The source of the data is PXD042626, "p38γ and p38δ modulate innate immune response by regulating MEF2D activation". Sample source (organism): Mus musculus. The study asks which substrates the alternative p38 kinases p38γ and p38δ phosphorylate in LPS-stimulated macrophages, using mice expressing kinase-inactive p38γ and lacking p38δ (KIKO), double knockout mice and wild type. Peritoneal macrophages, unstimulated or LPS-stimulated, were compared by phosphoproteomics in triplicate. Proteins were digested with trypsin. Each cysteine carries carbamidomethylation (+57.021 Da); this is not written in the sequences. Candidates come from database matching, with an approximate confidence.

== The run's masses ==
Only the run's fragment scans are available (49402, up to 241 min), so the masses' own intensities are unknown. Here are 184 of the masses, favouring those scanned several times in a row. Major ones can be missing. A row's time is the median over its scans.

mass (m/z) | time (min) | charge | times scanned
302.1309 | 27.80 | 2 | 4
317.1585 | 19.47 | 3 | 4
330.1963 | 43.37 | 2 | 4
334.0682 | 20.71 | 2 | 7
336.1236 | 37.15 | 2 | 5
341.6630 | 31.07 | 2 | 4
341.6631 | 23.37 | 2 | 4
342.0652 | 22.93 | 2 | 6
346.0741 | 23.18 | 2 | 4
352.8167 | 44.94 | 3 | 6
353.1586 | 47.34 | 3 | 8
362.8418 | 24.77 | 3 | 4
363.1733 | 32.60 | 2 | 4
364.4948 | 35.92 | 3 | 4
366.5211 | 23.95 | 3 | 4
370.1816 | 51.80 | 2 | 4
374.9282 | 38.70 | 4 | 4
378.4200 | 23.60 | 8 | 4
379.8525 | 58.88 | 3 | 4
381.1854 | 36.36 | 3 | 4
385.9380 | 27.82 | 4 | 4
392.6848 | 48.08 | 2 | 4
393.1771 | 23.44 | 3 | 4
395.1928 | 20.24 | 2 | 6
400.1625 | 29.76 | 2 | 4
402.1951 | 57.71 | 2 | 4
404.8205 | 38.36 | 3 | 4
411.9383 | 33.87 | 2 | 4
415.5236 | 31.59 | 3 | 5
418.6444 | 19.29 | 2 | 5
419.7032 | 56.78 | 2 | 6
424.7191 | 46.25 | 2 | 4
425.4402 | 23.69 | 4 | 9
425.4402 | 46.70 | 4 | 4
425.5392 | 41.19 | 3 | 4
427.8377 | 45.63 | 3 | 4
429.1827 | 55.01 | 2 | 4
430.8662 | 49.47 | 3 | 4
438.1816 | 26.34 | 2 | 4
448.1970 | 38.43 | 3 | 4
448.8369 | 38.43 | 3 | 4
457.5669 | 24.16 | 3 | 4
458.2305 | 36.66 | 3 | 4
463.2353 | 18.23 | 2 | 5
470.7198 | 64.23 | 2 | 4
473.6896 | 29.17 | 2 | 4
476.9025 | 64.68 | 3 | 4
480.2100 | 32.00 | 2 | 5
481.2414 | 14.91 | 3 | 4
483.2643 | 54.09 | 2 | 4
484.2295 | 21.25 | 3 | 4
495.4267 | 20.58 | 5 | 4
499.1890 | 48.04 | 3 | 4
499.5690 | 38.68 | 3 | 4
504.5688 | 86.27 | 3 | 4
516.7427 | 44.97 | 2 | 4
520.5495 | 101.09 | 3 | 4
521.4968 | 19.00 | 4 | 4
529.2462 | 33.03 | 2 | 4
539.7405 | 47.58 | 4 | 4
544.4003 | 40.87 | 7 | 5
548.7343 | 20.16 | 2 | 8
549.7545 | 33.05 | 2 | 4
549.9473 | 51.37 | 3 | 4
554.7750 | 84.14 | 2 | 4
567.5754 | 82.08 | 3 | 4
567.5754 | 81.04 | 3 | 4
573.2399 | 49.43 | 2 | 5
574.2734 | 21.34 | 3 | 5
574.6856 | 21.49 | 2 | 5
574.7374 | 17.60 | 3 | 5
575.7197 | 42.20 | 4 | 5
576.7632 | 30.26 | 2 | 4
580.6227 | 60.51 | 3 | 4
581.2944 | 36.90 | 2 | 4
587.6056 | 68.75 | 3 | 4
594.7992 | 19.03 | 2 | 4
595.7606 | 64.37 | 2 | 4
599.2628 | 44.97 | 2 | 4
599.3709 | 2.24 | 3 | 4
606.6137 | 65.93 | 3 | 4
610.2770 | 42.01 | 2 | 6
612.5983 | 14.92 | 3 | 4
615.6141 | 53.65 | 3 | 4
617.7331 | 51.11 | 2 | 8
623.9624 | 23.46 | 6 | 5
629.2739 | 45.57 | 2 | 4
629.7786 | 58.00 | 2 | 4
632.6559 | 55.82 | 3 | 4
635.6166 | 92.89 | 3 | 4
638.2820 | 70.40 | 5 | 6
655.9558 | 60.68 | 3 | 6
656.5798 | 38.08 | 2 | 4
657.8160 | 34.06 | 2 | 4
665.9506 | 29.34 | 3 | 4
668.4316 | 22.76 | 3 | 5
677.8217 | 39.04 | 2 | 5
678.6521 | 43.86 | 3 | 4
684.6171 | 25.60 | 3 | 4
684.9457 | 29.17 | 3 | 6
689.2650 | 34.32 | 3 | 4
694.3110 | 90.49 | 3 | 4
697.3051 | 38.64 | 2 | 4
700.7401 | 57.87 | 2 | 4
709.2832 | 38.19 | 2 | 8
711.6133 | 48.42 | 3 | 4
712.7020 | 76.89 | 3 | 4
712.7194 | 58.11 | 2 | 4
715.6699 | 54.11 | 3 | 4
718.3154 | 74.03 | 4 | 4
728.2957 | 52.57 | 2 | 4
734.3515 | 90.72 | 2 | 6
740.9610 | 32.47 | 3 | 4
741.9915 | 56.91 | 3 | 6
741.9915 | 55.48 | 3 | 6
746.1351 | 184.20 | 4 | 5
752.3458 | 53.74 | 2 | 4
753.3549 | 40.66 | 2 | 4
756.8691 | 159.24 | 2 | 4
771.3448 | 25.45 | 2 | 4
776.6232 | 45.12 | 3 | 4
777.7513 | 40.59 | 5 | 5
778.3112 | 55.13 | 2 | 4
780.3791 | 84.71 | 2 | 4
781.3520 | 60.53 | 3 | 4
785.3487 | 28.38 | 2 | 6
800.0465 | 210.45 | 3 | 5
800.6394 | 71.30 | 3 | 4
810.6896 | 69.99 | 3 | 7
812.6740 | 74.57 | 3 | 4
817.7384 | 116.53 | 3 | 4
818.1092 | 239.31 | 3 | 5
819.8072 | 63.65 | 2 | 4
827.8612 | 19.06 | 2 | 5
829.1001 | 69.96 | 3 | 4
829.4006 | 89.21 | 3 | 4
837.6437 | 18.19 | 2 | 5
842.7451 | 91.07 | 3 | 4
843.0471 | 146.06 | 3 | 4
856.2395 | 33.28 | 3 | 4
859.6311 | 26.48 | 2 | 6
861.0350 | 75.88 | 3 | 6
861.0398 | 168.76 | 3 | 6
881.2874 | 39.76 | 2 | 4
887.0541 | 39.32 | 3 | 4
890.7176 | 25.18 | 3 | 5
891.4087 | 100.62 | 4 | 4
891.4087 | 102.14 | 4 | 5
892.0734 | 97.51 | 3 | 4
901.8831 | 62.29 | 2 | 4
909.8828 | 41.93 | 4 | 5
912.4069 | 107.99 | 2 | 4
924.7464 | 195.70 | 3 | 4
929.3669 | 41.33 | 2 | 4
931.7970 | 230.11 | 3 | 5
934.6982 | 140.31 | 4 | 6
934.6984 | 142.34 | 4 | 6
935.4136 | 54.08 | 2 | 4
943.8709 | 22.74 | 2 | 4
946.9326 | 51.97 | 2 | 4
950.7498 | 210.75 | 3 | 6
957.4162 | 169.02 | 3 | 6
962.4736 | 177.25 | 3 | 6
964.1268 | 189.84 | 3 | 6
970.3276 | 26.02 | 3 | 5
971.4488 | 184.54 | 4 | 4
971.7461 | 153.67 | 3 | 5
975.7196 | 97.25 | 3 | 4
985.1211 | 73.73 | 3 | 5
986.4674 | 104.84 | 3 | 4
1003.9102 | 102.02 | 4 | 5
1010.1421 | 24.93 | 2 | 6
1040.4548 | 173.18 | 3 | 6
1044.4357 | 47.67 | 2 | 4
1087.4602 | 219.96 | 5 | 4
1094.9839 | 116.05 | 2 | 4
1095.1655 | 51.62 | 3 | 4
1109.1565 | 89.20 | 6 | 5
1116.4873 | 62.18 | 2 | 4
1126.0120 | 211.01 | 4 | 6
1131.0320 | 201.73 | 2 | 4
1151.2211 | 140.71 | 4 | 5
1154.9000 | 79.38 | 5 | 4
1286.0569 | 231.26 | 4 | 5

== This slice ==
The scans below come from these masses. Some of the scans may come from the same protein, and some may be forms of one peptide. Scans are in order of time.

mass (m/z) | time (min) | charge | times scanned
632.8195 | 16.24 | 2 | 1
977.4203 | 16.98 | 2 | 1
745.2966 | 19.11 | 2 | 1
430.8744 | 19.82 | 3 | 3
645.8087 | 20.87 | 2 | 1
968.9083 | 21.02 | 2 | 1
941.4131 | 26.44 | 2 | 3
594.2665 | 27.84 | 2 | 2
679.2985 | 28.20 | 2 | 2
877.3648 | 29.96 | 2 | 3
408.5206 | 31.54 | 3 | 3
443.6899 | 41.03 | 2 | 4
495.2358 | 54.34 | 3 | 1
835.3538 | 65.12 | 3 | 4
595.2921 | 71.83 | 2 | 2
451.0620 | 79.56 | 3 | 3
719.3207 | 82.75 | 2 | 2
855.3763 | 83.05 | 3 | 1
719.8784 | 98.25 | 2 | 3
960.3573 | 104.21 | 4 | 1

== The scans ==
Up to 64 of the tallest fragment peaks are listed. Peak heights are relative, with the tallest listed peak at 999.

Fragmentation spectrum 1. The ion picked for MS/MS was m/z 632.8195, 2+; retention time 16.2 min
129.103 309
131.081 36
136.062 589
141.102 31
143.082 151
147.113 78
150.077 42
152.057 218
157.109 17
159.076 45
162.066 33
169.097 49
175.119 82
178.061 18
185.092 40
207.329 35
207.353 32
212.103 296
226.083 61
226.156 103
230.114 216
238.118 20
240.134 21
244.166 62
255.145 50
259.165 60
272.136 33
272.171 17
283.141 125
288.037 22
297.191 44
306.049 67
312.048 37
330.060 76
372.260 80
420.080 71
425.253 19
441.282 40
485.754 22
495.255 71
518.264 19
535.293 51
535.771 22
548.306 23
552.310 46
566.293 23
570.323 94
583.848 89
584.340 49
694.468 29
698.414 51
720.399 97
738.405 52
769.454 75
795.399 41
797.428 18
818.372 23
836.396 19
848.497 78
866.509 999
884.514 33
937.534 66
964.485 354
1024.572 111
Match: AASAPAKES[+79.9663]PKK
Posterior probability: 0.98
Close rivals: -
Source protein: Treacle protein (Tcof1, O08784)
What each peak is:
129.103 309 y1-H2O
131.081 36 internal AS-CO
136.062 589 ?
141.102 31 internal AP-CO
143.082 151 b2
147.113 78 y1
150.077 42 ?
152.057 218 ?
157.109 17 ?
159.076 45 internal AS
162.066 33 ?
169.097 49 internal AP
175.119 82 ?
178.061 18 ?
185.092 40 ?
207.329 35 ?
207.353 32 ?
212.103 296 b3-H2O
226.083 61 ?
226.156 103 internal PK
230.114 216 b3
238.118 20 ?
240.134 21 internal APA
244.166 62 ?
255.145 50 ?
259.165 60 ?
272.136 33 ?
272.171 17 ?
283.141 125 b4-H2O
288.037 22 ?
297.191 44 internal PAK
306.049 67 ?
312.048 37 ?
330.060 76 ?
372.260 80 y3
420.080 71 ?
425.253 19 ?
441.282 40 y4-H3PO4
485.754 22 ?
495.255 71 ?
518.264 19 y9++
535.293 51 ?
535.771 22 ?
548.306 23 y11-H3PO4++
552.310 46 ?
566.293 23 ?
570.323 94 y5-H3PO4
583.848 89 ?
584.340 49 ?
694.468 29 ?
698.414 51 y6-H3PO4
720.399 97 ?
738.405 52 ?
769.454 75 y7-H3PO4
795.399 41 b9-H3PO4
797.428 18 ?
818.372 23 ?
836.396 19 ?
848.497 78 ?
866.509 999 y8-H3PO4
884.514 33 ?
937.534 66 ?
964.485 354 y8
1024.572 111 y10-H3PO4

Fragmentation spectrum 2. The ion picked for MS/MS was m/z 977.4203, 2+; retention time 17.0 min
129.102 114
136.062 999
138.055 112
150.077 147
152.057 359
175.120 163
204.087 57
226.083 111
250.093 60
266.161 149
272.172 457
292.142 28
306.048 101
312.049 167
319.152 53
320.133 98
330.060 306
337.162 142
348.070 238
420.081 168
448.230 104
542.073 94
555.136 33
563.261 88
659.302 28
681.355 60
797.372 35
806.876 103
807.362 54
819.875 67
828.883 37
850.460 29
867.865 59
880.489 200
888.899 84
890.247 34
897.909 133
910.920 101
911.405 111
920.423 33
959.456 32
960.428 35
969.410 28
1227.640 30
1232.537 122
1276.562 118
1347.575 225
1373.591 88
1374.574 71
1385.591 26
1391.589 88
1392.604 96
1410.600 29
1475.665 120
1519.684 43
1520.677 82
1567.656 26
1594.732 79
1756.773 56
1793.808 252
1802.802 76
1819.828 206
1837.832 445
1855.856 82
Match: QAHKDSGETQASSSTS[+79.9663]PR
Posterior probability: 0.65
Close rivals: QAHKDSGETQAS[+79.9663]SSTSPR - 0.05; QAHKDSGETQASSS[+79.9663]TSPR - 0.05; other - 0.25
Same sequence; the site is what is uncertain.
Source protein: Non-homologous end-joining factor 1 (Nhej1, Q3KNJ2), if the peptide is right
What each peak is for the first candidate:
129.102 114 ?
136.062 999 ?
138.055 112 ?
150.077 147 ?
152.057 359 ?
175.120 163 y1
204.087 57 ?
226.083 111 ?
250.093 60 ?
266.161 149 ?
272.172 457 y2
292.142 28 ?
306.048 101 ?
312.049 167 ?
319.152 53 b3-H2O
320.133 98 b3-NH3
330.060 306 ?
337.162 142 b3
348.070 238 ?
420.081 168 ?
448.230 104 b4-NH3
542.073 94 ?
555.136 33 ?
563.261 88 b5-NH3
659.302 28 ?
681.355 60 ?
797.372 35 ?
806.876 103 ?
807.362 54 ?
819.875 67 ?
828.883 37 y16-H3PO4++
850.460 29 ?
867.865 59 ?
880.489 200 ?
888.899 84 ?
890.247 34 ?
897.909 133 ?
910.920 101 ?
911.405 111 ?
920.423 33 ?
959.456 32 ?
960.428 35 ?
969.410 28 ?
1227.640 30 ?
1232.537 122 ?
1276.562 118 y13-H3PO4
1347.575 225 ?
1373.591 88 ?
1374.574 71 y13
1385.591 26 ?
1391.589 88 y14-H3PO4
1392.604 96 ?
1410.600 29 ?
1475.665 120 ?
1519.684 43 y15-H3PO4
1520.677 82 ?
1567.656 26 ?
1594.732 79 ?
1756.773 56 ?
1793.808 252 ?
1802.802 76 ?
1819.828 206 ?
1837.832 445 ?
1855.856 82 ?

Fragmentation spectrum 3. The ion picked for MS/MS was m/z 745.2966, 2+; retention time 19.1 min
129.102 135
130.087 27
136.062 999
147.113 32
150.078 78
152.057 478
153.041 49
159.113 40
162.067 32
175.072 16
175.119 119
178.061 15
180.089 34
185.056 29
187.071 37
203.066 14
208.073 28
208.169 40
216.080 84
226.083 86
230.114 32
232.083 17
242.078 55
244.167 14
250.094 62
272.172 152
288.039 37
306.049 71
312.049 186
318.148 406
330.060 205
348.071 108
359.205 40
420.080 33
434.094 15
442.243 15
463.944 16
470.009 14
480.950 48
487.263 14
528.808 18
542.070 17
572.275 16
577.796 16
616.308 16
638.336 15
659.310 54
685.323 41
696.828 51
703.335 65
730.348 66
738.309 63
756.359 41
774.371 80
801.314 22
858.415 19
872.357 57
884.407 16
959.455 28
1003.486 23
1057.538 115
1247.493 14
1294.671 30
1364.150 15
Match: DSGETQASSST[+79.9663]SPR
Posterior probability: 0.30
Close rivals: DSGETQASS[+79.9663]STSPR - 0.20; DSGETQASSS[+79.9663]TSPR - 0.15; DSGETQAS[+79.9663]SSTSPR - 0.10; other - 0.25
Same sequence; the site is what is uncertain.
Source protein: Non-homologous end-joining factor 1 (Nhej1, Q3KNJ2), if the peptide is right
What each peak is for the first candidate:
129.102 135 ?
130.087 27 ?
136.062 999 ?
147.113 32 ?
150.078 78 ?
152.057 478 ?
153.041 49 ?
159.113 40 ?
162.067 32 ?
175.072 16 a2
175.119 119 y1
178.061 15 ?
180.089 34 ?
185.056 29 b2-H2O
187.071 37 ?
203.066 14 b2
208.073 28 ?
208.169 40 ?
216.080 84 ?
226.083 86 ?
230.114 32 ?
232.083 17 ?
242.078 55 b3-H2O
244.167 14 ?
250.094 62 ?
272.172 152 y2
288.039 37 ?
306.049 71 ?
312.049 186 ?
318.148 406 ?
330.060 205 ?
348.071 108 ?
359.205 40 y3
420.080 33 ?
434.094 15 ?
442.243 15 y4-H3PO4
463.944 16 ?
470.009 14 ?
480.950 48 ?
487.263 14 ?
528.808 18 ?
542.070 17 ?
572.275 16 ?
577.796 16 ?
616.308 16 y6-H3PO4
638.336 15 ?
659.310 54 ?
685.323 41 ?
696.828 51 ?
703.335 65 y7-H3PO4
730.348 66 ?
738.309 63 ?
756.359 41 ?
774.371 80 y8-H3PO4
801.314 22 y7
858.415 19 ?
872.357 57 y8
884.407 16 ?
959.455 28 ?
1003.486 23 y10-H3PO4
1057.538 115 ?
1247.493 14 ?
1294.671 30 ?
1364.150 15 ?

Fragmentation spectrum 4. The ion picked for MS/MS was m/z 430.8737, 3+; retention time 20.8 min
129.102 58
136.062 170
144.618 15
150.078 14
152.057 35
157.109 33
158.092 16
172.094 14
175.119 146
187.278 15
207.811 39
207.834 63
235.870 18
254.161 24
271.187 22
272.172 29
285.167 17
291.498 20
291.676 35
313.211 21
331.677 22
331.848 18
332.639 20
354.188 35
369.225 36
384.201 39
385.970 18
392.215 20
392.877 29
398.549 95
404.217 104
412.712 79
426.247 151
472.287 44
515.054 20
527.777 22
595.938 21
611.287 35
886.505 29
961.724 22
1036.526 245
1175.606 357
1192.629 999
Match: RAGS[+79.9663]QERGPPR
Posterior probability: 0.99
Close rivals: -
Source protein: YLP motif-containing protein 1 (Ylpm1, D3YWX2)
What each peak is:
129.102 58 ?
136.062 170 ?
144.618 15 ?
150.078 14 ?
152.057 35 ?
157.109 33 y1-H2O
158.092 16 y1-NH3
172.094 14 ?
175.119 146 y1
187.278 15 ?
207.811 39 ?
207.834 63 ?
235.870 18 ?
254.161 24 y2-H2O
271.187 22 ?
272.172 29 y2
285.167 17 b3
291.498 20 ?
291.676 35 y5++
313.211 21 ?
331.677 22 ?
331.848 18 ?
332.639 20 ?
354.188 35 b4-H3PO4
369.225 36 y3
384.201 39 b7-H3PO4++
385.970 18 ?
392.215 20 ?
392.877 29 ?
398.549 95 ?
404.217 104 ?
412.712 79 b8-H3PO4++
426.247 151 y4
472.287 44 ?
515.054 20 ?
527.777 22 ?
595.938 21 ?
611.287 35 b6-H3PO4
886.505 29 ?
961.724 22 ?
1036.526 245 y10-H3PO4
1175.606 357 ?
1192.629 999 ?

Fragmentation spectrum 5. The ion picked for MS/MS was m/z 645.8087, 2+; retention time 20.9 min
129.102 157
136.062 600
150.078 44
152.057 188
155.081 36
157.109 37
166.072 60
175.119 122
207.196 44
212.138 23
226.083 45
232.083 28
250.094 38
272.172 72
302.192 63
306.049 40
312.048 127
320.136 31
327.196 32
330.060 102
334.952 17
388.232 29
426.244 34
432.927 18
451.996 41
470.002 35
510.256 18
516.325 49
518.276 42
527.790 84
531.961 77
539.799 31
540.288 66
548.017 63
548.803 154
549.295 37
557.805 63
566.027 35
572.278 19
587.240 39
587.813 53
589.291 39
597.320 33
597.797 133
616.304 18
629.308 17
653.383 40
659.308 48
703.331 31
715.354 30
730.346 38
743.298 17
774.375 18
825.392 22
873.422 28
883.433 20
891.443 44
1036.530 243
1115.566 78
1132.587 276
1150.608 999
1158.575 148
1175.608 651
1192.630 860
The same neutral mass as scan 4, in a different charge state and at about the same time. Shared peaks include scan 4's y1, y2 and y4.
Match: RAGS[+79.9663]QERGPPR
Posterior probability: 0.90
Close rivals: -
Source protein: YLP motif-containing protein 1 (Ylpm1, D3YWX2)
What each peak is:
129.102 157 ?
136.062 600 ?
150.078 44 ?
152.057 188 ?
155.081 36 ?
157.109 37 y1-H2O
166.072 60 ?
175.119 122 y1
207.196 44 ?
212.138 23 ?
226.083 45 ?
232.083 28 ?
250.094 38 ?
272.172 72 y2
302.192 63 ?
306.049 40 ?
312.048 127 ?
320.136 31 ?
327.196 32 ?
330.060 102 ?
334.952 17 ?
388.232 29 ?
426.244 34 y4
432.927 18 ?
451.996 41 ?
470.002 35 ?
510.256 18 ?
516.325 49 ?
518.276 42 ?
527.790 84 ?
531.961 77 ?
539.799 31 ?
540.288 66 ?
548.017 63 ?
548.803 154 ?
549.295 37 ?
557.805 63 ?
566.027 35 ?
572.278 19 ?
587.240 39 ?
587.813 53 ?
589.291 39 ?
597.320 33 ?
597.797 133 ?
616.304 18 ?
629.308 17 ?
653.383 40 ?
659.308 48 ?
703.331 31 ?
715.354 30 ?
730.346 38 ?
743.298 17 ?
774.375 18 ?
825.392 22 ?
873.422 28 ?
883.433 20 ?
891.443 44 ?
1036.530 243 y10-H3PO4
1115.566 78 ?
1132.587 276 ?
1150.608 999 ?
1158.575 148 ?
1175.608 651 ?
1192.630 860 ?

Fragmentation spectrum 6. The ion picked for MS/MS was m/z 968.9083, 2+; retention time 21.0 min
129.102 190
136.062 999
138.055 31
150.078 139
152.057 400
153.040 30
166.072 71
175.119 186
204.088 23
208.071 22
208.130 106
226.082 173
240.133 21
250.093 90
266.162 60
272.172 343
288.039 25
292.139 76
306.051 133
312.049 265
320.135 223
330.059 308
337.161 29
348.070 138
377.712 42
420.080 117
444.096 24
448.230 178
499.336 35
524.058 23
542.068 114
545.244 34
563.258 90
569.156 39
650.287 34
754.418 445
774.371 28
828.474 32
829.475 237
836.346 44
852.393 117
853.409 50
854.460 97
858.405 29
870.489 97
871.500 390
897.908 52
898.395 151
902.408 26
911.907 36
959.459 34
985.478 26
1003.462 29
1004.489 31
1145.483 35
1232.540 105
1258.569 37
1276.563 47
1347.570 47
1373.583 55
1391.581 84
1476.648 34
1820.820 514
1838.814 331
Match: [-17.0265]-QAHKDSGETQASSSTS[+79.9663]PR
Posterior probability: 0.55
Close rivals: [-17.0265]-QAHKDSGETQASS[+79.9663]STSPR - 0.10; [-17.0265]-QAHKDSGETQASSS[+79.9663]TSPR - 0.10; [-17.0265]-QAHKDSGETQAS[+79.9663]SSTSPR - 0.10; other - 0.15
Same sequence; the site is what is uncertain.
Source protein: Non-homologous end-joining factor 1 (Nhej1, Q3KNJ2)
What each peak is for the first candidate:
129.102 190 ?
136.062 999 ?
138.055 31 ?
150.078 139 ?
152.057 400 ?
153.040 30 ?
166.072 71 ?
175.119 186 y1
204.088 23 ?
208.071 22 ?
208.130 106 ?
226.082 173 ?
240.133 21 ?
250.093 90 ?
266.162 60 ?
272.172 343 y2
288.039 25 ?
292.139 76 a3
306.051 133 ?
312.049 265 ?
320.135 223 b3
330.059 308 ?
337.161 29 ?
348.070 138 ?
377.712 42 ?
420.080 117 ?
444.096 24 ?
448.230 178 b4
499.336 35 ?
524.058 23 ?
542.068 114 ?
545.244 34 b5-H2O
563.258 90 b5
569.156 39 ?
650.287 34 b6
754.418 445 ?
774.371 28 y8-H3PO4
828.474 32 ?
829.475 237 ?
836.346 44 b8
852.393 117 ?
853.409 50 ?
854.460 97 ?
858.405 29 ?
870.489 97 ?
871.500 390 ?
897.908 52 ?
898.395 151 ?
902.408 26 ?
911.907 36 ?
959.459 34 ?
985.478 26 ?
1003.462 29 ?
1004.489 31 ?
1145.483 35 ?
1232.540 105 ?
1258.569 37 ?
1276.563 47 y13-H3PO4
1347.570 47 ?
1373.583 55 ?
1391.581 84 ?
1476.648 34 ?
1820.820 514 ?
1838.814 331 ?

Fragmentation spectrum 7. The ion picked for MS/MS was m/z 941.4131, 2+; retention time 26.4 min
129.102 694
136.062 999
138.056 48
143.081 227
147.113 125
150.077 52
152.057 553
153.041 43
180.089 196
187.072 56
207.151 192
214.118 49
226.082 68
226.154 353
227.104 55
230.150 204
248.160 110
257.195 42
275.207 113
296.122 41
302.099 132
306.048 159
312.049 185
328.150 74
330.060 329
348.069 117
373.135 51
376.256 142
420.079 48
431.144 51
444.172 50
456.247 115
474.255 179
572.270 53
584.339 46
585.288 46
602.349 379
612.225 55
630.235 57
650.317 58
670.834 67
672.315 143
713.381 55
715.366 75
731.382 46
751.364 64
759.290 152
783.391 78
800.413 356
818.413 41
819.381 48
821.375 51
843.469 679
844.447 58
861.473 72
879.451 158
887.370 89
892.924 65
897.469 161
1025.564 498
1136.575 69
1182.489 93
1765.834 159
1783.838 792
Match: AAADDGEEPKS[+79.9663]EPETKK
Posterior probability: 0.99
Close rivals: -
Source protein: DNA repair nuclease/redox regulator APEX1 (Apex1, P28352)
What each peak is:
129.102 694 y1-H2O
136.062 999 ?
138.056 48 ?
143.081 227 b2
147.113 125 y1
150.077 52 ?
152.057 553 ?
153.041 43 ?
180.089 196 ?
187.072 56 ?
207.151 192 ?
214.118 49 b3
226.082 68 ?
226.154 353 ?
227.104 55 ?
230.150 204 ?
248.160 110 ?
257.195 42 y2-H2O
275.207 113 y2
296.122 41 ?
302.099 132 internal ADD
306.048 159 ?
312.049 185 ?
328.150 74 internal PET
330.060 329 ?
348.069 117 ?
373.135 51 internal AADD
376.256 142 y3
420.079 48 ?
431.144 51 ?
444.172 50 b5
456.247 115 internal PETK
474.255 179 ?
572.270 53 ?
584.339 46 y5-H2O
585.288 46 ?
602.349 379 y5
612.225 55 b7-H2O
630.235 57 b7
650.317 58 ?
670.834 67 y12-H3PO4++
672.315 143 ?
713.381 55 y6-H2O
715.366 75 ?
731.382 46 ?
751.364 64 ?
759.290 152 ?
783.391 78 ?
800.413 356 y7-H3PO4
818.413 41 ?
819.381 48 ?
821.375 51 y15-H3PO4++
843.469 679 ?
844.447 58 ?
861.473 72 ?
879.451 158 ?
887.370 89 ?
892.924 65 ?
897.469 161 ?
1025.564 498 y9-H3PO4
1136.575 69 ?
1182.489 93 b12-H3PO4
1765.834 159 ?
1783.838 792 ?

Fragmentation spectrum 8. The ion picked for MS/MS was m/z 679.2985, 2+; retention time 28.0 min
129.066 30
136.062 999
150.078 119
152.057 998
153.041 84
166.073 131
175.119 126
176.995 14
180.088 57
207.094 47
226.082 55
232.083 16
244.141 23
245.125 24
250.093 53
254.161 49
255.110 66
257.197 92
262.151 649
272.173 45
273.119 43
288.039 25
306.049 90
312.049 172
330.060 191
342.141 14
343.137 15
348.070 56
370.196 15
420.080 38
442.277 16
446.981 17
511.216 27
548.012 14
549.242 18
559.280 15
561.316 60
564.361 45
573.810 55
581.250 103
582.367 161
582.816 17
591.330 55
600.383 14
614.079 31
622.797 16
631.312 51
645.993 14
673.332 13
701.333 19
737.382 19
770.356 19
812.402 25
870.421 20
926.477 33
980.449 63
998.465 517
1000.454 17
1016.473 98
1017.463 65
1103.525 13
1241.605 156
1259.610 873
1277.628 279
Match: GASGGTGGRS[+79.9663]LDSR
Posterior probability: 0.90
Close rivals: -
Source protein: TSC22 domain family protein 4 (Tsc22d4, Q9EQN3)
What each peak is:
129.066 30 b2
136.062 999 ?
150.078 119 ?
152.057 998 ?
153.041 84 ?
166.073 131 ?
175.119 126 y1
176.995 14 ?
180.088 57 ?
207.094 47 ?
226.082 55 ?
232.083 16 ?
244.141 23 y2-H2O
245.125 24 y2-NH3
250.093 53 ?
254.161 49 ?
255.110 66 b4-H2O
257.197 92 ?
262.151 649 y2
272.173 45 ?
273.119 43 b4
288.039 25 ?
306.049 90 ?
312.049 172 ?
330.060 191 ?
342.141 14 ?
343.137 15 ?
348.070 56 ?
370.196 15 ?
420.080 38 ?
442.277 16 ?
446.981 17 ?
511.216 27 ?
548.012 14 ?
549.242 18 ?
559.280 15 y5-H3PO4
561.316 60 ?
564.361 45 ?
573.810 55 ?
581.250 103 ?
582.367 161 ?
582.816 17 ?
591.330 55 ?
600.383 14 ?
614.079 31 ?
622.797 16 ?
631.312 51 ?
645.993 14 ?
673.332 13 ?
701.333 19 b9
737.382 19 ?
770.356 19 b10-H3PO4
812.402 25 ?
870.421 20 ?
926.477 33 ?
980.449 63 ?
998.465 517 b12-H3PO4
1000.454 17 ?
1016.473 98 ?
1017.463 65 ?
1103.525 13 ?
1241.605 156 ?
1259.610 873 ?
1277.628 279 ?

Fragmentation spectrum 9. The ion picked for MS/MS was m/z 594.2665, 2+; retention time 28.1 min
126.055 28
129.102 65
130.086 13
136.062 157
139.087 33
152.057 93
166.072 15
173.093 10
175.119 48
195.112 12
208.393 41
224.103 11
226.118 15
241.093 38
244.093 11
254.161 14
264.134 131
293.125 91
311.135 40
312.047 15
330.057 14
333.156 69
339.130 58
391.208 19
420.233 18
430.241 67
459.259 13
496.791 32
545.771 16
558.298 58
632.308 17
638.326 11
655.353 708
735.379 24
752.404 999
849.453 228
Match: NGS[+79.9663]PPPGAPASR
Posterior probability: 0.99
Close rivals: -
Source protein: TSC22 domain family protein 4 (Tsc22d4, Q9EQN3)
What each peak is:
126.055 28 ?
129.102 65 ?
130.086 13 ?
136.062 157 ?
139.087 33 ?
152.057 93 ?
166.072 15 ?
173.093 10 ?
175.119 48 y1
195.112 12 internal PP
208.393 41 ?
224.103 11 ?
226.118 15 internal PGA
241.093 38 b3-H3PO4
244.093 11 ?
254.161 14 ?
264.134 131 ?
293.125 91 ?
311.135 40 ?
312.047 15 ?
330.057 14 ?
333.156 69 ?
339.130 58 ?
391.208 19 ?
420.233 18 ?
430.241 67 y4
459.259 13 ?
496.791 32 ?
545.771 16 ?
558.298 58 y6
632.308 17 ?
638.326 11 y7-NH3
655.353 708 y7
735.379 24 y8-NH3
752.404 999 y8
849.453 228 y9

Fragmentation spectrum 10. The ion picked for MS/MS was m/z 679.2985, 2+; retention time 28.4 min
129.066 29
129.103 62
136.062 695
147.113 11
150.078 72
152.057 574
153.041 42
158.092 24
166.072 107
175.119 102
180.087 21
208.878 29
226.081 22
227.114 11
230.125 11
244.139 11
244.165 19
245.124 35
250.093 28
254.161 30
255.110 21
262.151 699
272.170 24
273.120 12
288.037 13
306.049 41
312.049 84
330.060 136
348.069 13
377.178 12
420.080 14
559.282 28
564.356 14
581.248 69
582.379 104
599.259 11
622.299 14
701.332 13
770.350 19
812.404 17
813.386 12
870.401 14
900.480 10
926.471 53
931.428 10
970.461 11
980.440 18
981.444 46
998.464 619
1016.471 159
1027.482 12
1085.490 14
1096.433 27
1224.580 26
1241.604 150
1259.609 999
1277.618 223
Same precursor as scan 8 and at about the same time. Shared peaks include that scan's b2, b4, b9, y1 and y2.
Match: GASGGTGGRS[+79.9663]LDSR
Posterior probability: 0.98
Close rivals: -
Source protein: TSC22 domain family protein 4 (Tsc22d4, Q9EQN3)
What each peak is:
129.066 29 b2
129.103 62 ?
136.062 695 ?
147.113 11 ?
150.078 72 ?
152.057 574 ?
153.041 42 ?
158.092 24 y1-NH3
166.072 107 ?
175.119 102 y1
180.087 21 ?
208.878 29 ?
226.081 22 ?
227.114 11 ?
230.125 11 ?
244.139 11 y2-H2O
244.165 19 ?
245.124 35 y2-NH3
250.093 28 ?
254.161 30 ?
255.110 21 b4-H2O
262.151 699 y2
272.170 24 ?
273.120 12 b4
288.037 13 ?
306.049 41 ?
312.049 84 ?
330.060 136 ?
348.069 13 ?
377.178 12 y3
420.080 14 ?
559.282 28 y5-H3PO4
564.356 14 ?
581.248 69 ?
582.379 104 ?
599.259 11 ?
622.299 14 ?
701.332 13 b9
770.350 19 b10-H3PO4
812.404 17 ?
813.386 12 ?
870.401 14 ?
900.480 10 ?
926.471 53 ?
931.428 10 ?
970.461 11 ?
980.440 18 ?
981.444 46 ?
998.464 619 b12-H3PO4
1016.471 159 ?
1027.482 12 ?
1085.490 14 ?
1096.433 27 b12
1224.580 26 ?
1241.604 150 ?
1259.609 999 ?
1277.618 223 ?

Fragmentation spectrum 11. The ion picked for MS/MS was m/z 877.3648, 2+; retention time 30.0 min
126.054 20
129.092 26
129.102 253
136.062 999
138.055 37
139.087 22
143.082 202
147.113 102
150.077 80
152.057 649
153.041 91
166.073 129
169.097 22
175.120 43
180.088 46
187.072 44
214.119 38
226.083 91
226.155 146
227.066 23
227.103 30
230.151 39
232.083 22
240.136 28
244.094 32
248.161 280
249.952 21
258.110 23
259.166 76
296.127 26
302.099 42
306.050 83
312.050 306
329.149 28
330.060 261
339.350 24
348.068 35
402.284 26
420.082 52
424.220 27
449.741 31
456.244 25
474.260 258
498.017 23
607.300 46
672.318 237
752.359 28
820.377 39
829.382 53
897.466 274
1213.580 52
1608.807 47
Relative to scan 7, this peptide measures about 128.10 Da lighter. Shared peaks include scan 7's b2, b3 and y1. Moved by the same mass: scan 7's y3 to 248.161 (y2 here), y5 to 474.260 (y4 here).
Match: AAADDGEEPKS[+79.9663]EPETK
Posterior probability: 0.99
Close rivals: -
Source protein: DNA repair nuclease/redox regulator APEX1 (Apex1, P28352)
What each peak is:
126.054 20 ?
129.092 26 ?
129.102 253 y1-H2O
136.062 999 ?
138.055 37 ?
139.087 22 ?
143.082 202 b2
147.113 102 y1
150.077 80 ?
152.057 649 ?
153.041 91 ?
166.073 129 ?
169.097 22 ?
175.120 43 ?
180.088 46 ?
187.072 44 ?
214.119 38 b3
226.083 91 ?
226.155 146 ?
227.066 23 ?
227.103 30 ?
230.151 39 y2-H2O
232.083 22 ?
240.136 28 ?
244.094 32 ?
248.161 280 y2
249.952 21 ?
258.110 23 internal AAD
259.166 76 ?
296.127 26 ?
302.099 42 internal ADD
306.050 83 ?
312.050 306 ?
329.149 28 b4
330.060 261 ?
339.350 24 ?
348.068 35 ?
402.284 26 ?
420.082 52 ?
424.220 27 ?
449.741 31 ?
456.244 25 y4-H2O
474.260 258 y4
498.017 23 ?
607.300 46 ?
672.318 237 y6-H3PO4
752.359 28 ?
820.377 39 ?
829.382 53 ?
897.466 274 y8-H3PO4
1213.580 52 ?
1608.807 47 ?

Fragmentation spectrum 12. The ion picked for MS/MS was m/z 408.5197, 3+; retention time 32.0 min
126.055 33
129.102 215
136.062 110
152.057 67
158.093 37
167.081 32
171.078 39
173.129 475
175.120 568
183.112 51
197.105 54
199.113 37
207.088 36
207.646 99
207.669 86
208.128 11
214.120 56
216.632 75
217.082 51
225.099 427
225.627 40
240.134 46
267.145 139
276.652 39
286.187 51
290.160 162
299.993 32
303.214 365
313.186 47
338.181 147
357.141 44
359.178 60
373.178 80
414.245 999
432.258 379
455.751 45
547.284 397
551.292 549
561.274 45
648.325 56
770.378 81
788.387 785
Match: HSLAS[+79.9663]TDEKR
Posterior probability: 0.98
Close rivals: -
Source protein: Prolow-density lipoprotein receptor-related protein 1 (Lrp1, Q91ZX7)
What each peak is:
126.055 33 ?
129.102 215 ?
136.062 110 ?
152.057 67 ?
158.093 37 y1-NH3
167.081 32 ?
171.078 39 ?
173.129 475 ?
175.120 568 y1
183.112 51 ?
197.105 54 a2
199.113 37 ?
207.088 36 b2-H2O
207.646 99 ?
207.669 86 ?
208.128 11 ?
214.120 56 ?
216.632 75 y3++
217.082 51 internal TD
225.099 427 b2
225.627 40 ?
240.134 46 ?
267.145 139 ?
276.652 39 ?
286.187 51 y2-NH3
290.160 162 ?
299.993 32 ?
303.214 365 y2
313.186 47 ?
338.181 147 b3
357.141 44 ?
359.178 60 y6-H3PO4++
373.178 80 ?
414.245 999 y3-H2O
432.258 379 y3
455.751 45 ?
547.284 397 y4
551.292 549 ?
561.274 45 ?
648.325 56 y5
770.378 81 ?
788.387 785 y7-H3PO4

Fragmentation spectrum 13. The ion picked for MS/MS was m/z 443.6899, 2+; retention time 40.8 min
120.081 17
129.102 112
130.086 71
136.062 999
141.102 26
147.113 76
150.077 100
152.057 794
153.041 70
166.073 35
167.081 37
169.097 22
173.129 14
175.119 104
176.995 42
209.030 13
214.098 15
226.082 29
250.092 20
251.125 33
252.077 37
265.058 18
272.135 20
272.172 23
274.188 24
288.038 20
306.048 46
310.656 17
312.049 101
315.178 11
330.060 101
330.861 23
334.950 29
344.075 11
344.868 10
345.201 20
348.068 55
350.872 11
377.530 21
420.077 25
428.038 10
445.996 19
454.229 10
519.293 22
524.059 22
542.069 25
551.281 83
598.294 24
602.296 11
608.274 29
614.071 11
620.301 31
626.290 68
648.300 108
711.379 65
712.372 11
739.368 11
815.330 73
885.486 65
Match: APS[+79.9663]PGSYK
Posterior probability: 0.90
Close rivals: -
Source protein: Atrophin-1 (Atn1, O35126)
What each peak is:
120.081 17 ?
129.102 112 y1-H2O
130.086 71 y1-NH3
136.062 999 ?
141.102 26 a2
147.113 76 y1
150.077 100 ?
152.057 794 ?
153.041 70 ?
166.073 35 ?
167.081 37 ?
169.097 22 b2
173.129 14 ?
175.119 104 ?
176.995 42 ?
209.030 13 ?
214.098 15 ?
226.082 29 ?
250.092 20 ?
251.125 33 ?
252.077 37 ?
265.058 18 ?
272.135 20 ?
272.172 23 ?
274.188 24 ?
288.038 20 ?
306.048 46 ?
310.656 17 y6-H3PO4++
312.049 101 ?
315.178 11 ?
330.060 101 ?
330.861 23 ?
334.950 29 ?
344.075 11 ?
344.868 10 ?
345.201 20 ?
348.068 55 ?
350.872 11 ?
377.530 21 ?
420.077 25 ?
428.038 10 ?
445.996 19 ?
454.229 10 y4
519.293 22 ?
524.059 22 ?
542.069 25 ?
551.281 83 y5
598.294 24 ?
602.296 11 ?
608.274 29 ?
614.071 11 ?
620.301 31 y6-H3PO4
626.290 68 ?
648.300 108 ?
711.379 65 ?
712.372 11 ?
739.368 11 ?
815.330 73 y7
885.486 65 ?

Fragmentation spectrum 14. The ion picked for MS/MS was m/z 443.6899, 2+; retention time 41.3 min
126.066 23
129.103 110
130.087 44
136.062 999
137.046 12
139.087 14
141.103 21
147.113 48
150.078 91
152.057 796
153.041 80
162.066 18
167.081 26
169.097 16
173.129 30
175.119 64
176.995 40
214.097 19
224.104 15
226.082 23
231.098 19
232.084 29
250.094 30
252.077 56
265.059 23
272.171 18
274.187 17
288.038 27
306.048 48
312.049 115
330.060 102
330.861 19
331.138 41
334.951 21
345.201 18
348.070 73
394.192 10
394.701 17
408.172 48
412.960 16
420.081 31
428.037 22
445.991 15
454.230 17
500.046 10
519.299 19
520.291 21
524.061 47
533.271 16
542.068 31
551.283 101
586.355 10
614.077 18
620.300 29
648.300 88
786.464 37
The same precursor as scan 13. Shared peaks include that scan's b2, y1, y4 and y5.
Match: APS[+79.9663]PGSYK
Posterior probability: 0.90
Close rivals: -
Source protein: Atrophin-1 (Atn1, O35126)
What each peak is:
126.066 23 ?
129.103 110 y1-H2O
130.087 44 y1-NH3
136.062 999 ?
137.046 12 ?
139.087 14 ?
141.103 21 a2
147.113 48 y1
150.078 91 ?
152.057 796 ?
153.041 80 ?
162.066 18 ?
167.081 26 ?
169.097 16 b2
173.129 30 ?
175.119 64 ?
176.995 40 ?
214.097 19 ?
224.104 15 ?
226.082 23 ?
231.098 19 ?
232.084 29 ?
250.094 30 ?
252.077 56 ?
265.059 23 ?
272.171 18 ?
274.187 17 ?
288.038 27 ?
306.048 48 ?
312.049 115 ?
330.060 102 ?
330.861 19 ?
331.138 41 ?
334.951 21 ?
345.201 18 ?
348.070 73 ?
394.192 10 ?
394.701 17 parent-H3PO4++
408.172 48 y7++
412.960 16 ?
420.081 31 ?
428.037 22 ?
445.991 15 ?
454.230 17 y4
500.046 10 ?
519.299 19 ?
520.291 21 ?
524.061 47 ?
533.271 16 y5-H2O
542.068 31 ?
551.283 101 y5
586.355 10 ?
614.077 18 ?
620.300 29 y6-H3PO4
648.300 88 ?
786.464 37 ?

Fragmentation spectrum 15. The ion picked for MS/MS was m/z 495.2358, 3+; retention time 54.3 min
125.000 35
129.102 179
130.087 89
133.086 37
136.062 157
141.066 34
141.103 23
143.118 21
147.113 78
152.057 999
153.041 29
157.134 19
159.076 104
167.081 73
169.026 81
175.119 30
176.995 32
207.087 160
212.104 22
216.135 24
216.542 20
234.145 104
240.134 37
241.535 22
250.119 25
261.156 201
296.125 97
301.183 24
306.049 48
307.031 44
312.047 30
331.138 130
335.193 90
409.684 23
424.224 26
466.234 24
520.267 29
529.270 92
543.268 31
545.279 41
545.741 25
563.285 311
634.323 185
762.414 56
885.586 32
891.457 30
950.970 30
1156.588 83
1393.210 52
Match: ASAVS[+79.9663]PEKAPMTSK
Posterior probability: 0.99
Close rivals: -
Source protein: Treacle protein (Tcof1, O08784)
What each peak is:
125.000 35 ?
129.102 179 y1-H2O
130.087 89 y1-NH3
133.086 37 ?
136.062 157 ?
141.066 34 b2-H2O
141.103 23 ?
143.118 21 ?
147.113 78 y1
152.057 999 ?
153.041 29 ?
157.134 19 ?
159.076 104 b2
167.081 73 ?
169.026 81 ?
175.119 30 ?
176.995 32 ?
207.087 160 ?
212.104 22 b3-H2O
216.135 24 y2-H2O
216.542 20 ?
234.145 104 y2
240.134 37 ?
241.535 22 ?
250.119 25 ?
261.156 201 ?
296.125 97 ?
301.183 24 ?
306.049 48 ?
307.031 44 ?
312.047 30 ?
331.138 130 ?
335.193 90 y3
409.684 23 ?
424.224 26 ?
466.234 24 y4
520.267 29 ?
529.270 92 y10-H3PO4++
543.268 31 ?
545.279 41 y5-H2O
545.741 25 ?
563.285 311 y5
634.323 185 y6
762.414 56 y7
885.586 32 ?
891.457 30 y8
950.970 30 ?
1156.588 83 ?
1393.210 52 ?

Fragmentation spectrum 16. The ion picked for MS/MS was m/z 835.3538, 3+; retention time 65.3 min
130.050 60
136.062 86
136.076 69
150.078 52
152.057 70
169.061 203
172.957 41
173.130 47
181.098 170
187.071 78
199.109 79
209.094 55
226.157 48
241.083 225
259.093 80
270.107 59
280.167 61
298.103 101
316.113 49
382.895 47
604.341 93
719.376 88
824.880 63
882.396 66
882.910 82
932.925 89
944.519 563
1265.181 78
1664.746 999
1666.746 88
Match: EGEEPTVYS[+79.9663]DDEEPKDETARK
Posterior probability: 0.80
Close rivals: EGEEPT[+79.9663]VYSDDEEPKDETARK - 0.10
Same sequence; the site is what is uncertain.
Source protein: Membrane-associated progesterone receptor component 1 (Pgrmc1, O55022)
What each peak is for the first candidate:
130.050 60 ?
136.062 86 ?
136.076 69 Y immonium
150.078 52 ?
152.057 70 ?
169.061 203 b2-H2O
172.957 41 ?
173.130 47 ?
181.098 170 internal PT-H2O
187.071 78 b2
199.109 79 internal PT
209.094 55 ?
226.157 48 internal PK
241.083 225 internal EE-H2O
259.093 80 internal EE
270.107 59 ?
280.167 61 ?
298.103 101 b3-H2O
316.113 49 b3
382.895 47 ?
604.341 93 y5
719.376 88 ?
824.880 63 ?
882.396 66 ?
882.910 82 ?
932.925 89 y16-H3PO4++
944.519 563 y8
1265.181 78 ?
1664.746 999 y14-H3PO4
1666.746 88 ?

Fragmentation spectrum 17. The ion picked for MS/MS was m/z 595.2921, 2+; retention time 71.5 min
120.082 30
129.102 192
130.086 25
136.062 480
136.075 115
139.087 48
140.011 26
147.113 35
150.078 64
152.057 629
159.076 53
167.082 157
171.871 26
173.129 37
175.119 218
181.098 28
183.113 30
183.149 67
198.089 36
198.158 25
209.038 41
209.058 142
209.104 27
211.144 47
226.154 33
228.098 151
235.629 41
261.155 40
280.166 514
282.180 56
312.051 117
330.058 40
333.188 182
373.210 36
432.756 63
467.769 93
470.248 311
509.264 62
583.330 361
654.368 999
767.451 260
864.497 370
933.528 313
Match: SAS[+79.9663]PLAIHASR
Posterior probability: 0.98
Close rivals: -
Source protein: MICAL-like protein 1 (Micall1, Q8BGT6)
What each peak is:
120.082 30 ?
129.102 192 ?
130.086 25 ?
136.062 480 ?
136.075 115 ?
139.087 48 ?
140.011 26 ?
147.113 35 ?
150.078 64 ?
152.057 629 ?
159.076 53 b2
167.082 157 ?
171.871 26 ?
173.129 37 ?
175.119 218 y1
181.098 28 ?
183.113 30 ?
183.149 67 internal PL-CO
198.089 36 ?
198.158 25 ?
209.038 41 ?
209.058 142 ?
209.104 27 internal HA
211.144 47 internal PL
226.154 33 ?
228.098 151 b3-H3PO4
235.629 41 ?
261.155 40 ?
280.166 514 ?
282.180 56 internal PLA
312.051 117 ?
330.058 40 ?
333.188 182 y3
373.210 36 ?
432.756 63 y8++
467.769 93 ?
470.248 311 y4
509.264 62 ?
583.330 361 y5
654.368 999 y6
767.451 260 y7
864.497 370 y8
933.528 313 y9-H3PO4

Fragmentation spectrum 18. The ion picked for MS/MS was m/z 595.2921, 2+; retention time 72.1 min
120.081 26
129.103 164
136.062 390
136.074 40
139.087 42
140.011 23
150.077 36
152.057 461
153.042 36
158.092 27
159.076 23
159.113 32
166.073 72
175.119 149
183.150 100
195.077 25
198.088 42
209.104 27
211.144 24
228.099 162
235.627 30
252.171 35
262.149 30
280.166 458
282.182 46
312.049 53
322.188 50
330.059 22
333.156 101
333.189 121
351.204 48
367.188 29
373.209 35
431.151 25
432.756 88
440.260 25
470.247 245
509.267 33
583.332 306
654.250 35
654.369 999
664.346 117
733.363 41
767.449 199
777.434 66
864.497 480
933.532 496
Same precursor as scan 17. Recurring here: that scan's y1, y3, y4, y5, y6, y7, y8 and y8++.
Match: SAS[+79.9663]PLAIHASR
Posterior probability: 0.98
Close rivals: -
Source protein: MICAL-like protein 1 (Micall1, Q8BGT6)
What each peak is:
120.081 26 ?
129.103 164 ?
136.062 390 ?
136.074 40 ?
139.087 42 ?
140.011 23 ?
150.077 36 ?
152.057 461 ?
153.042 36 ?
158.092 27 y1-NH3
159.076 23 b2
159.113 32 ?
166.073 72 ?
175.119 149 y1
183.150 100 internal PL-CO
195.077 25 ?
198.088 42 ?
209.104 27 internal HA
211.144 24 internal PL
228.099 162 b3-H3PO4
235.627 30 ?
252.171 35 ?
262.149 30 y2
280.166 458 ?
282.182 46 internal PLA
312.049 53 ?
322.188 50 internal AIH
330.059 22 ?
333.156 101 ?
333.189 121 y3
351.204 48 ?
367.188 29 ?
373.209 35 ?
431.151 25 ?
432.756 88 y8++
440.260 25 ?
470.247 245 y4
509.267 33 b6-H3PO4
583.332 306 y5
654.250 35 ?
654.369 999 y6
664.346 117 ?
733.363 41 ?
767.449 199 y7
777.434 66 ?
864.497 480 y8
933.532 496 y9-H3PO4

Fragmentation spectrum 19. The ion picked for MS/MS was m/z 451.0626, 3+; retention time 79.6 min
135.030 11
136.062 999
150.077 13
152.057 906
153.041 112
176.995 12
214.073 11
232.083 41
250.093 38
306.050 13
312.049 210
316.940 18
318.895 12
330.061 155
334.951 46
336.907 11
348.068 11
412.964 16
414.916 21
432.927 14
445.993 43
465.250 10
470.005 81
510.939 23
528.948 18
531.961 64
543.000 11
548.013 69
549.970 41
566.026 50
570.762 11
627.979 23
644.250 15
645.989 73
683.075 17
Match: no peptide assigned

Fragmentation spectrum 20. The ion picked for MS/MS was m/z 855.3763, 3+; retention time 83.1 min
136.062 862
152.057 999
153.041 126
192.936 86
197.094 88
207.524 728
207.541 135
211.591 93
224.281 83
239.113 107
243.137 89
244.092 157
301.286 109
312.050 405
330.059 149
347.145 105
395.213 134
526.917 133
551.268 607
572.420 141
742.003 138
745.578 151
Match: no peptide assigned

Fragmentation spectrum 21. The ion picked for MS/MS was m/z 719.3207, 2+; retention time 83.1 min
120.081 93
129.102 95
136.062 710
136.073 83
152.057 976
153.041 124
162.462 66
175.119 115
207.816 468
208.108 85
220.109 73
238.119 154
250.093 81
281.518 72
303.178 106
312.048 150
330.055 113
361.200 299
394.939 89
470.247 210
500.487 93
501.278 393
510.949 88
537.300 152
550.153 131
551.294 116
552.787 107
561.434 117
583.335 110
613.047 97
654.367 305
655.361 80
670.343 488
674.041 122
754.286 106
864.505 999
Against scan 17, the neutral mass is about 248.06 Da heavier. The peaks in common include that scan's y1, y4, y5, y6 and y8.
Match: APS[+79.9663]AS[+79.9663]PLAIHASR
Posterior probability: 0.99
Close rivals: -
Source protein: MICAL-like protein 1 (Micall1, Q8BGT6)
What each peak is:
120.081 93 ?
129.102 95 ?
136.062 710 ?
136.073 83 ?
152.057 976 ?
153.041 124 ?
162.462 66 ?
175.119 115 y1
207.816 468 ?
208.108 85 ?
220.109 73 ?
238.119 154 b3-H3PO4
250.093 81 ?
281.518 72 ?
303.178 106 ?
312.048 150 ?
330.055 113 ?
361.200 299 ?
394.939 89 ?
470.247 210 y4
500.487 93 ?
501.278 393 ?
510.949 88 ?
537.300 152 ?
550.153 131 ?
551.294 116 ?
552.787 107 ?
561.434 117 ?
583.335 110 y5
613.047 97 ?
654.367 305 y6
655.361 80 ?
670.343 488 ?
674.041 122 ?
754.286 106 ?
864.505 999 y8

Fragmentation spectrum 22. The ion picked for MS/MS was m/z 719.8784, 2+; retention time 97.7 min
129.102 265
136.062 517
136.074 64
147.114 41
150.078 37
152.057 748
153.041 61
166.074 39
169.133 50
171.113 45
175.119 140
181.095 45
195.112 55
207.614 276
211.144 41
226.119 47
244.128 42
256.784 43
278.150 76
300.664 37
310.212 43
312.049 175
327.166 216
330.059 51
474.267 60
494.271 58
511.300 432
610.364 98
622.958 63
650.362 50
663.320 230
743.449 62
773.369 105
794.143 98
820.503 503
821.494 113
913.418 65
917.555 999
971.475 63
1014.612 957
Match: KDT[+79.9663]PPPLVPPAAR
Posterior probability: 0.99
Close rivals: -
Source protein: Methylosome protein WDR77 (Wdr77, Q99J09)
What each peak is:
129.102 265 ?
136.062 517 ?
136.074 64 ?
147.114 41 ?
150.078 37 ?
152.057 748 ?
153.041 61 ?
166.074 39 ?
169.133 50 ?
171.113 45 ?
175.119 140 y1
181.095 45 ?
195.112 55 internal PP
207.614 276 ?
211.144 41 internal PL
226.119 47 b2-H2O
244.128 42 b2
256.784 43 ?
278.150 76 ?
300.664 37 ?
310.212 43 internal PLV
312.049 175 ?
327.166 216 b3-H3PO4
330.059 51 ?
474.267 60 ?
494.271 58 y5-NH3
511.300 432 y5
610.364 98 y6
622.958 63 ?
650.362 50 ?
663.320 230 ?
743.449 62 ?
773.369 105 ?
794.143 98 ?
820.503 503 y8
821.494 113 ?
913.418 65 ?
917.555 999 y9
971.475 63 ?
1014.612 957 y10

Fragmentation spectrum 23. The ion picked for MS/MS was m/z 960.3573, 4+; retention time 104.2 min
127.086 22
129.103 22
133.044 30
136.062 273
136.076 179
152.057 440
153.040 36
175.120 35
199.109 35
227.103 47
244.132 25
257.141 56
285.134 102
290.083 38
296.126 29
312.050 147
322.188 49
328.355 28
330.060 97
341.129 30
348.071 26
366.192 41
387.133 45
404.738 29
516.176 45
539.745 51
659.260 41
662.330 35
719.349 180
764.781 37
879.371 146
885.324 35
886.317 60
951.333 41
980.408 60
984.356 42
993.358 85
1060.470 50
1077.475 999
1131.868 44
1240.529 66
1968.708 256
Match: HFVCDHDRDCADGS[+79.9663]DESPECEYPTCGPNEFR
Posterior probability: 0.55
Close rivals: HFVCDHDRDCADGSDES[+79.9663]PECEYPTCGPNEFR - 0.35
Same sequence; the site is what is uncertain.
Source protein: Prolow-density lipoprotein receptor-related protein 1 (Lrp1, Q91ZX7)
What each peak is for the first candidate:
127.086 22 ?
129.103 22 ?
133.044 30 C(cam) immonium
136.062 273 ?
136.076 179 Y immonium
152.057 440 ?
153.040 36 ?
175.120 35 y1
199.109 35 internal PT
227.103 47 internal PE
244.132 25 ?
257.141 56 a2
285.134 102 b2
290.083 38 internal EC
296.126 29 ?
312.050 147 ?
322.188 49 y2
328.355 28 ?
330.060 97 ?
341.129 30 ?
348.071 26 ?
366.192 41 b3-H2O
387.133 45 internal PEC
404.738 29 ?
516.176 45 internal PECE
539.745 51 ?
659.260 41 b5
662.330 35 y5
719.349 180 y6
764.781 37 b12++
879.371 146 y7
885.324 35 b15-H3PO4++
886.317 60 ?
951.333 41 ?
980.408 60 y8
984.356 42 ?
993.358 85 b17-H3PO4++
1060.470 50 y9-NH3
1077.475 999 y9
1131.868 44 ?
1240.529 66 y10
1968.708 256 ?

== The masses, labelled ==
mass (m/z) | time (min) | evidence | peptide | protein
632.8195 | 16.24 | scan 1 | AASAPAKES[+79.9663]PKK | Tcof1
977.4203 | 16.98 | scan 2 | QAHKDSGETQASSSTS[+79.9663]PR (uncertain) | Nhej1, if the peptide is right
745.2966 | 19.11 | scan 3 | DSGETQASSST[+79.9663]SPR (only a guess) | Nhej1, if the peptide is right
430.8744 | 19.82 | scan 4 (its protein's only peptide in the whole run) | RAGS[+79.9663]QERGPPR | Ylpm1 (rests on one peptide)
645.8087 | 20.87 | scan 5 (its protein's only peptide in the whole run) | RAGS[+79.9663]QERGPPR | Ylpm1 (rests on one peptide)
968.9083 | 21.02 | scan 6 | [-17.0265]-QAHKDSGETQASSSTS[+79.9663]PR (site uncertain) | Nhej1
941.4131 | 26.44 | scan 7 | AAADDGEEPKS[+79.9663]EPETKK | Apex1
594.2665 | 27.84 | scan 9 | NGS[+79.9663]PPPGAPASR | Tsc22d4
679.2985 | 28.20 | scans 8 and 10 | GASGGTGGRS[+79.9663]LDSR | Tsc22d4
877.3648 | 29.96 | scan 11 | AAADDGEEPKS[+79.9663]EPETK | Apex1
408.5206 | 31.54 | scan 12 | HSLAS[+79.9663]TDEKR | Lrp1
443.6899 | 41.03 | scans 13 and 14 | APS[+79.9663]PGSYK | Atn1
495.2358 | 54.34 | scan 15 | ASAVS[+79.9663]PEKAPMTSK | Tcof1
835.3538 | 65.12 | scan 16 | EGEEPTVYS[+79.9663]DDEEPKDETARK (site uncertain) | Pgrmc1
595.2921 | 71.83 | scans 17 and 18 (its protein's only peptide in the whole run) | SAS[+79.9663]PLAIHASR | Micall1 (rests on one peptide)
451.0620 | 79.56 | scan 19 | unknown | -
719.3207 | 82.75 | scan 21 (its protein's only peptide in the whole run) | APS[+79.9663]AS[+79.9663]PLAIHASR | Micall1 (rests on one peptide)
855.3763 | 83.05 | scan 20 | unknown | -
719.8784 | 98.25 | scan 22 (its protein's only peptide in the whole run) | KDT[+79.9663]PPPLVPPAAR | Wdr77 (rests on one peptide)
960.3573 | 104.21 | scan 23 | HFVCDHDRDCADGS[+79.9663]DESPECEYPTCGPNEFR (site uncertain) | Lrp1

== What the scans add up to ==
- Scans 1 and 15: 2 peptides of Treacle protein (Tcof1, O08784). These scans cover residues 786-797 and 1212-1225 of its 1320 residues.
- Scans 7 and 11: 2 peptides of DNA repair nuclease/redox regulator APEX1 (Apex1, P28352). These scans cover residues 8-24 of its 317 residues.
- Scans 8, 9 and 10: 2 peptides of TSC22 domain family protein 4 (Tsc22d4, Q9EQN3). These scans cover residues 60-71 and 114-127 of its 387 residues.
- Scans 12 and 23: 2 peptides of Prolow-density lipoprotein receptor-related protein 1 (Lrp1, Q91ZX7). These scans cover residues 2835-2865 and 4520-4529 of its 4545 residues.
- Scans 17, 18 and 21: 2 peptides of MICAL-like protein 1 (Micall1, Q8BGT6). These scans cover residues 492-504 of its 870 residues.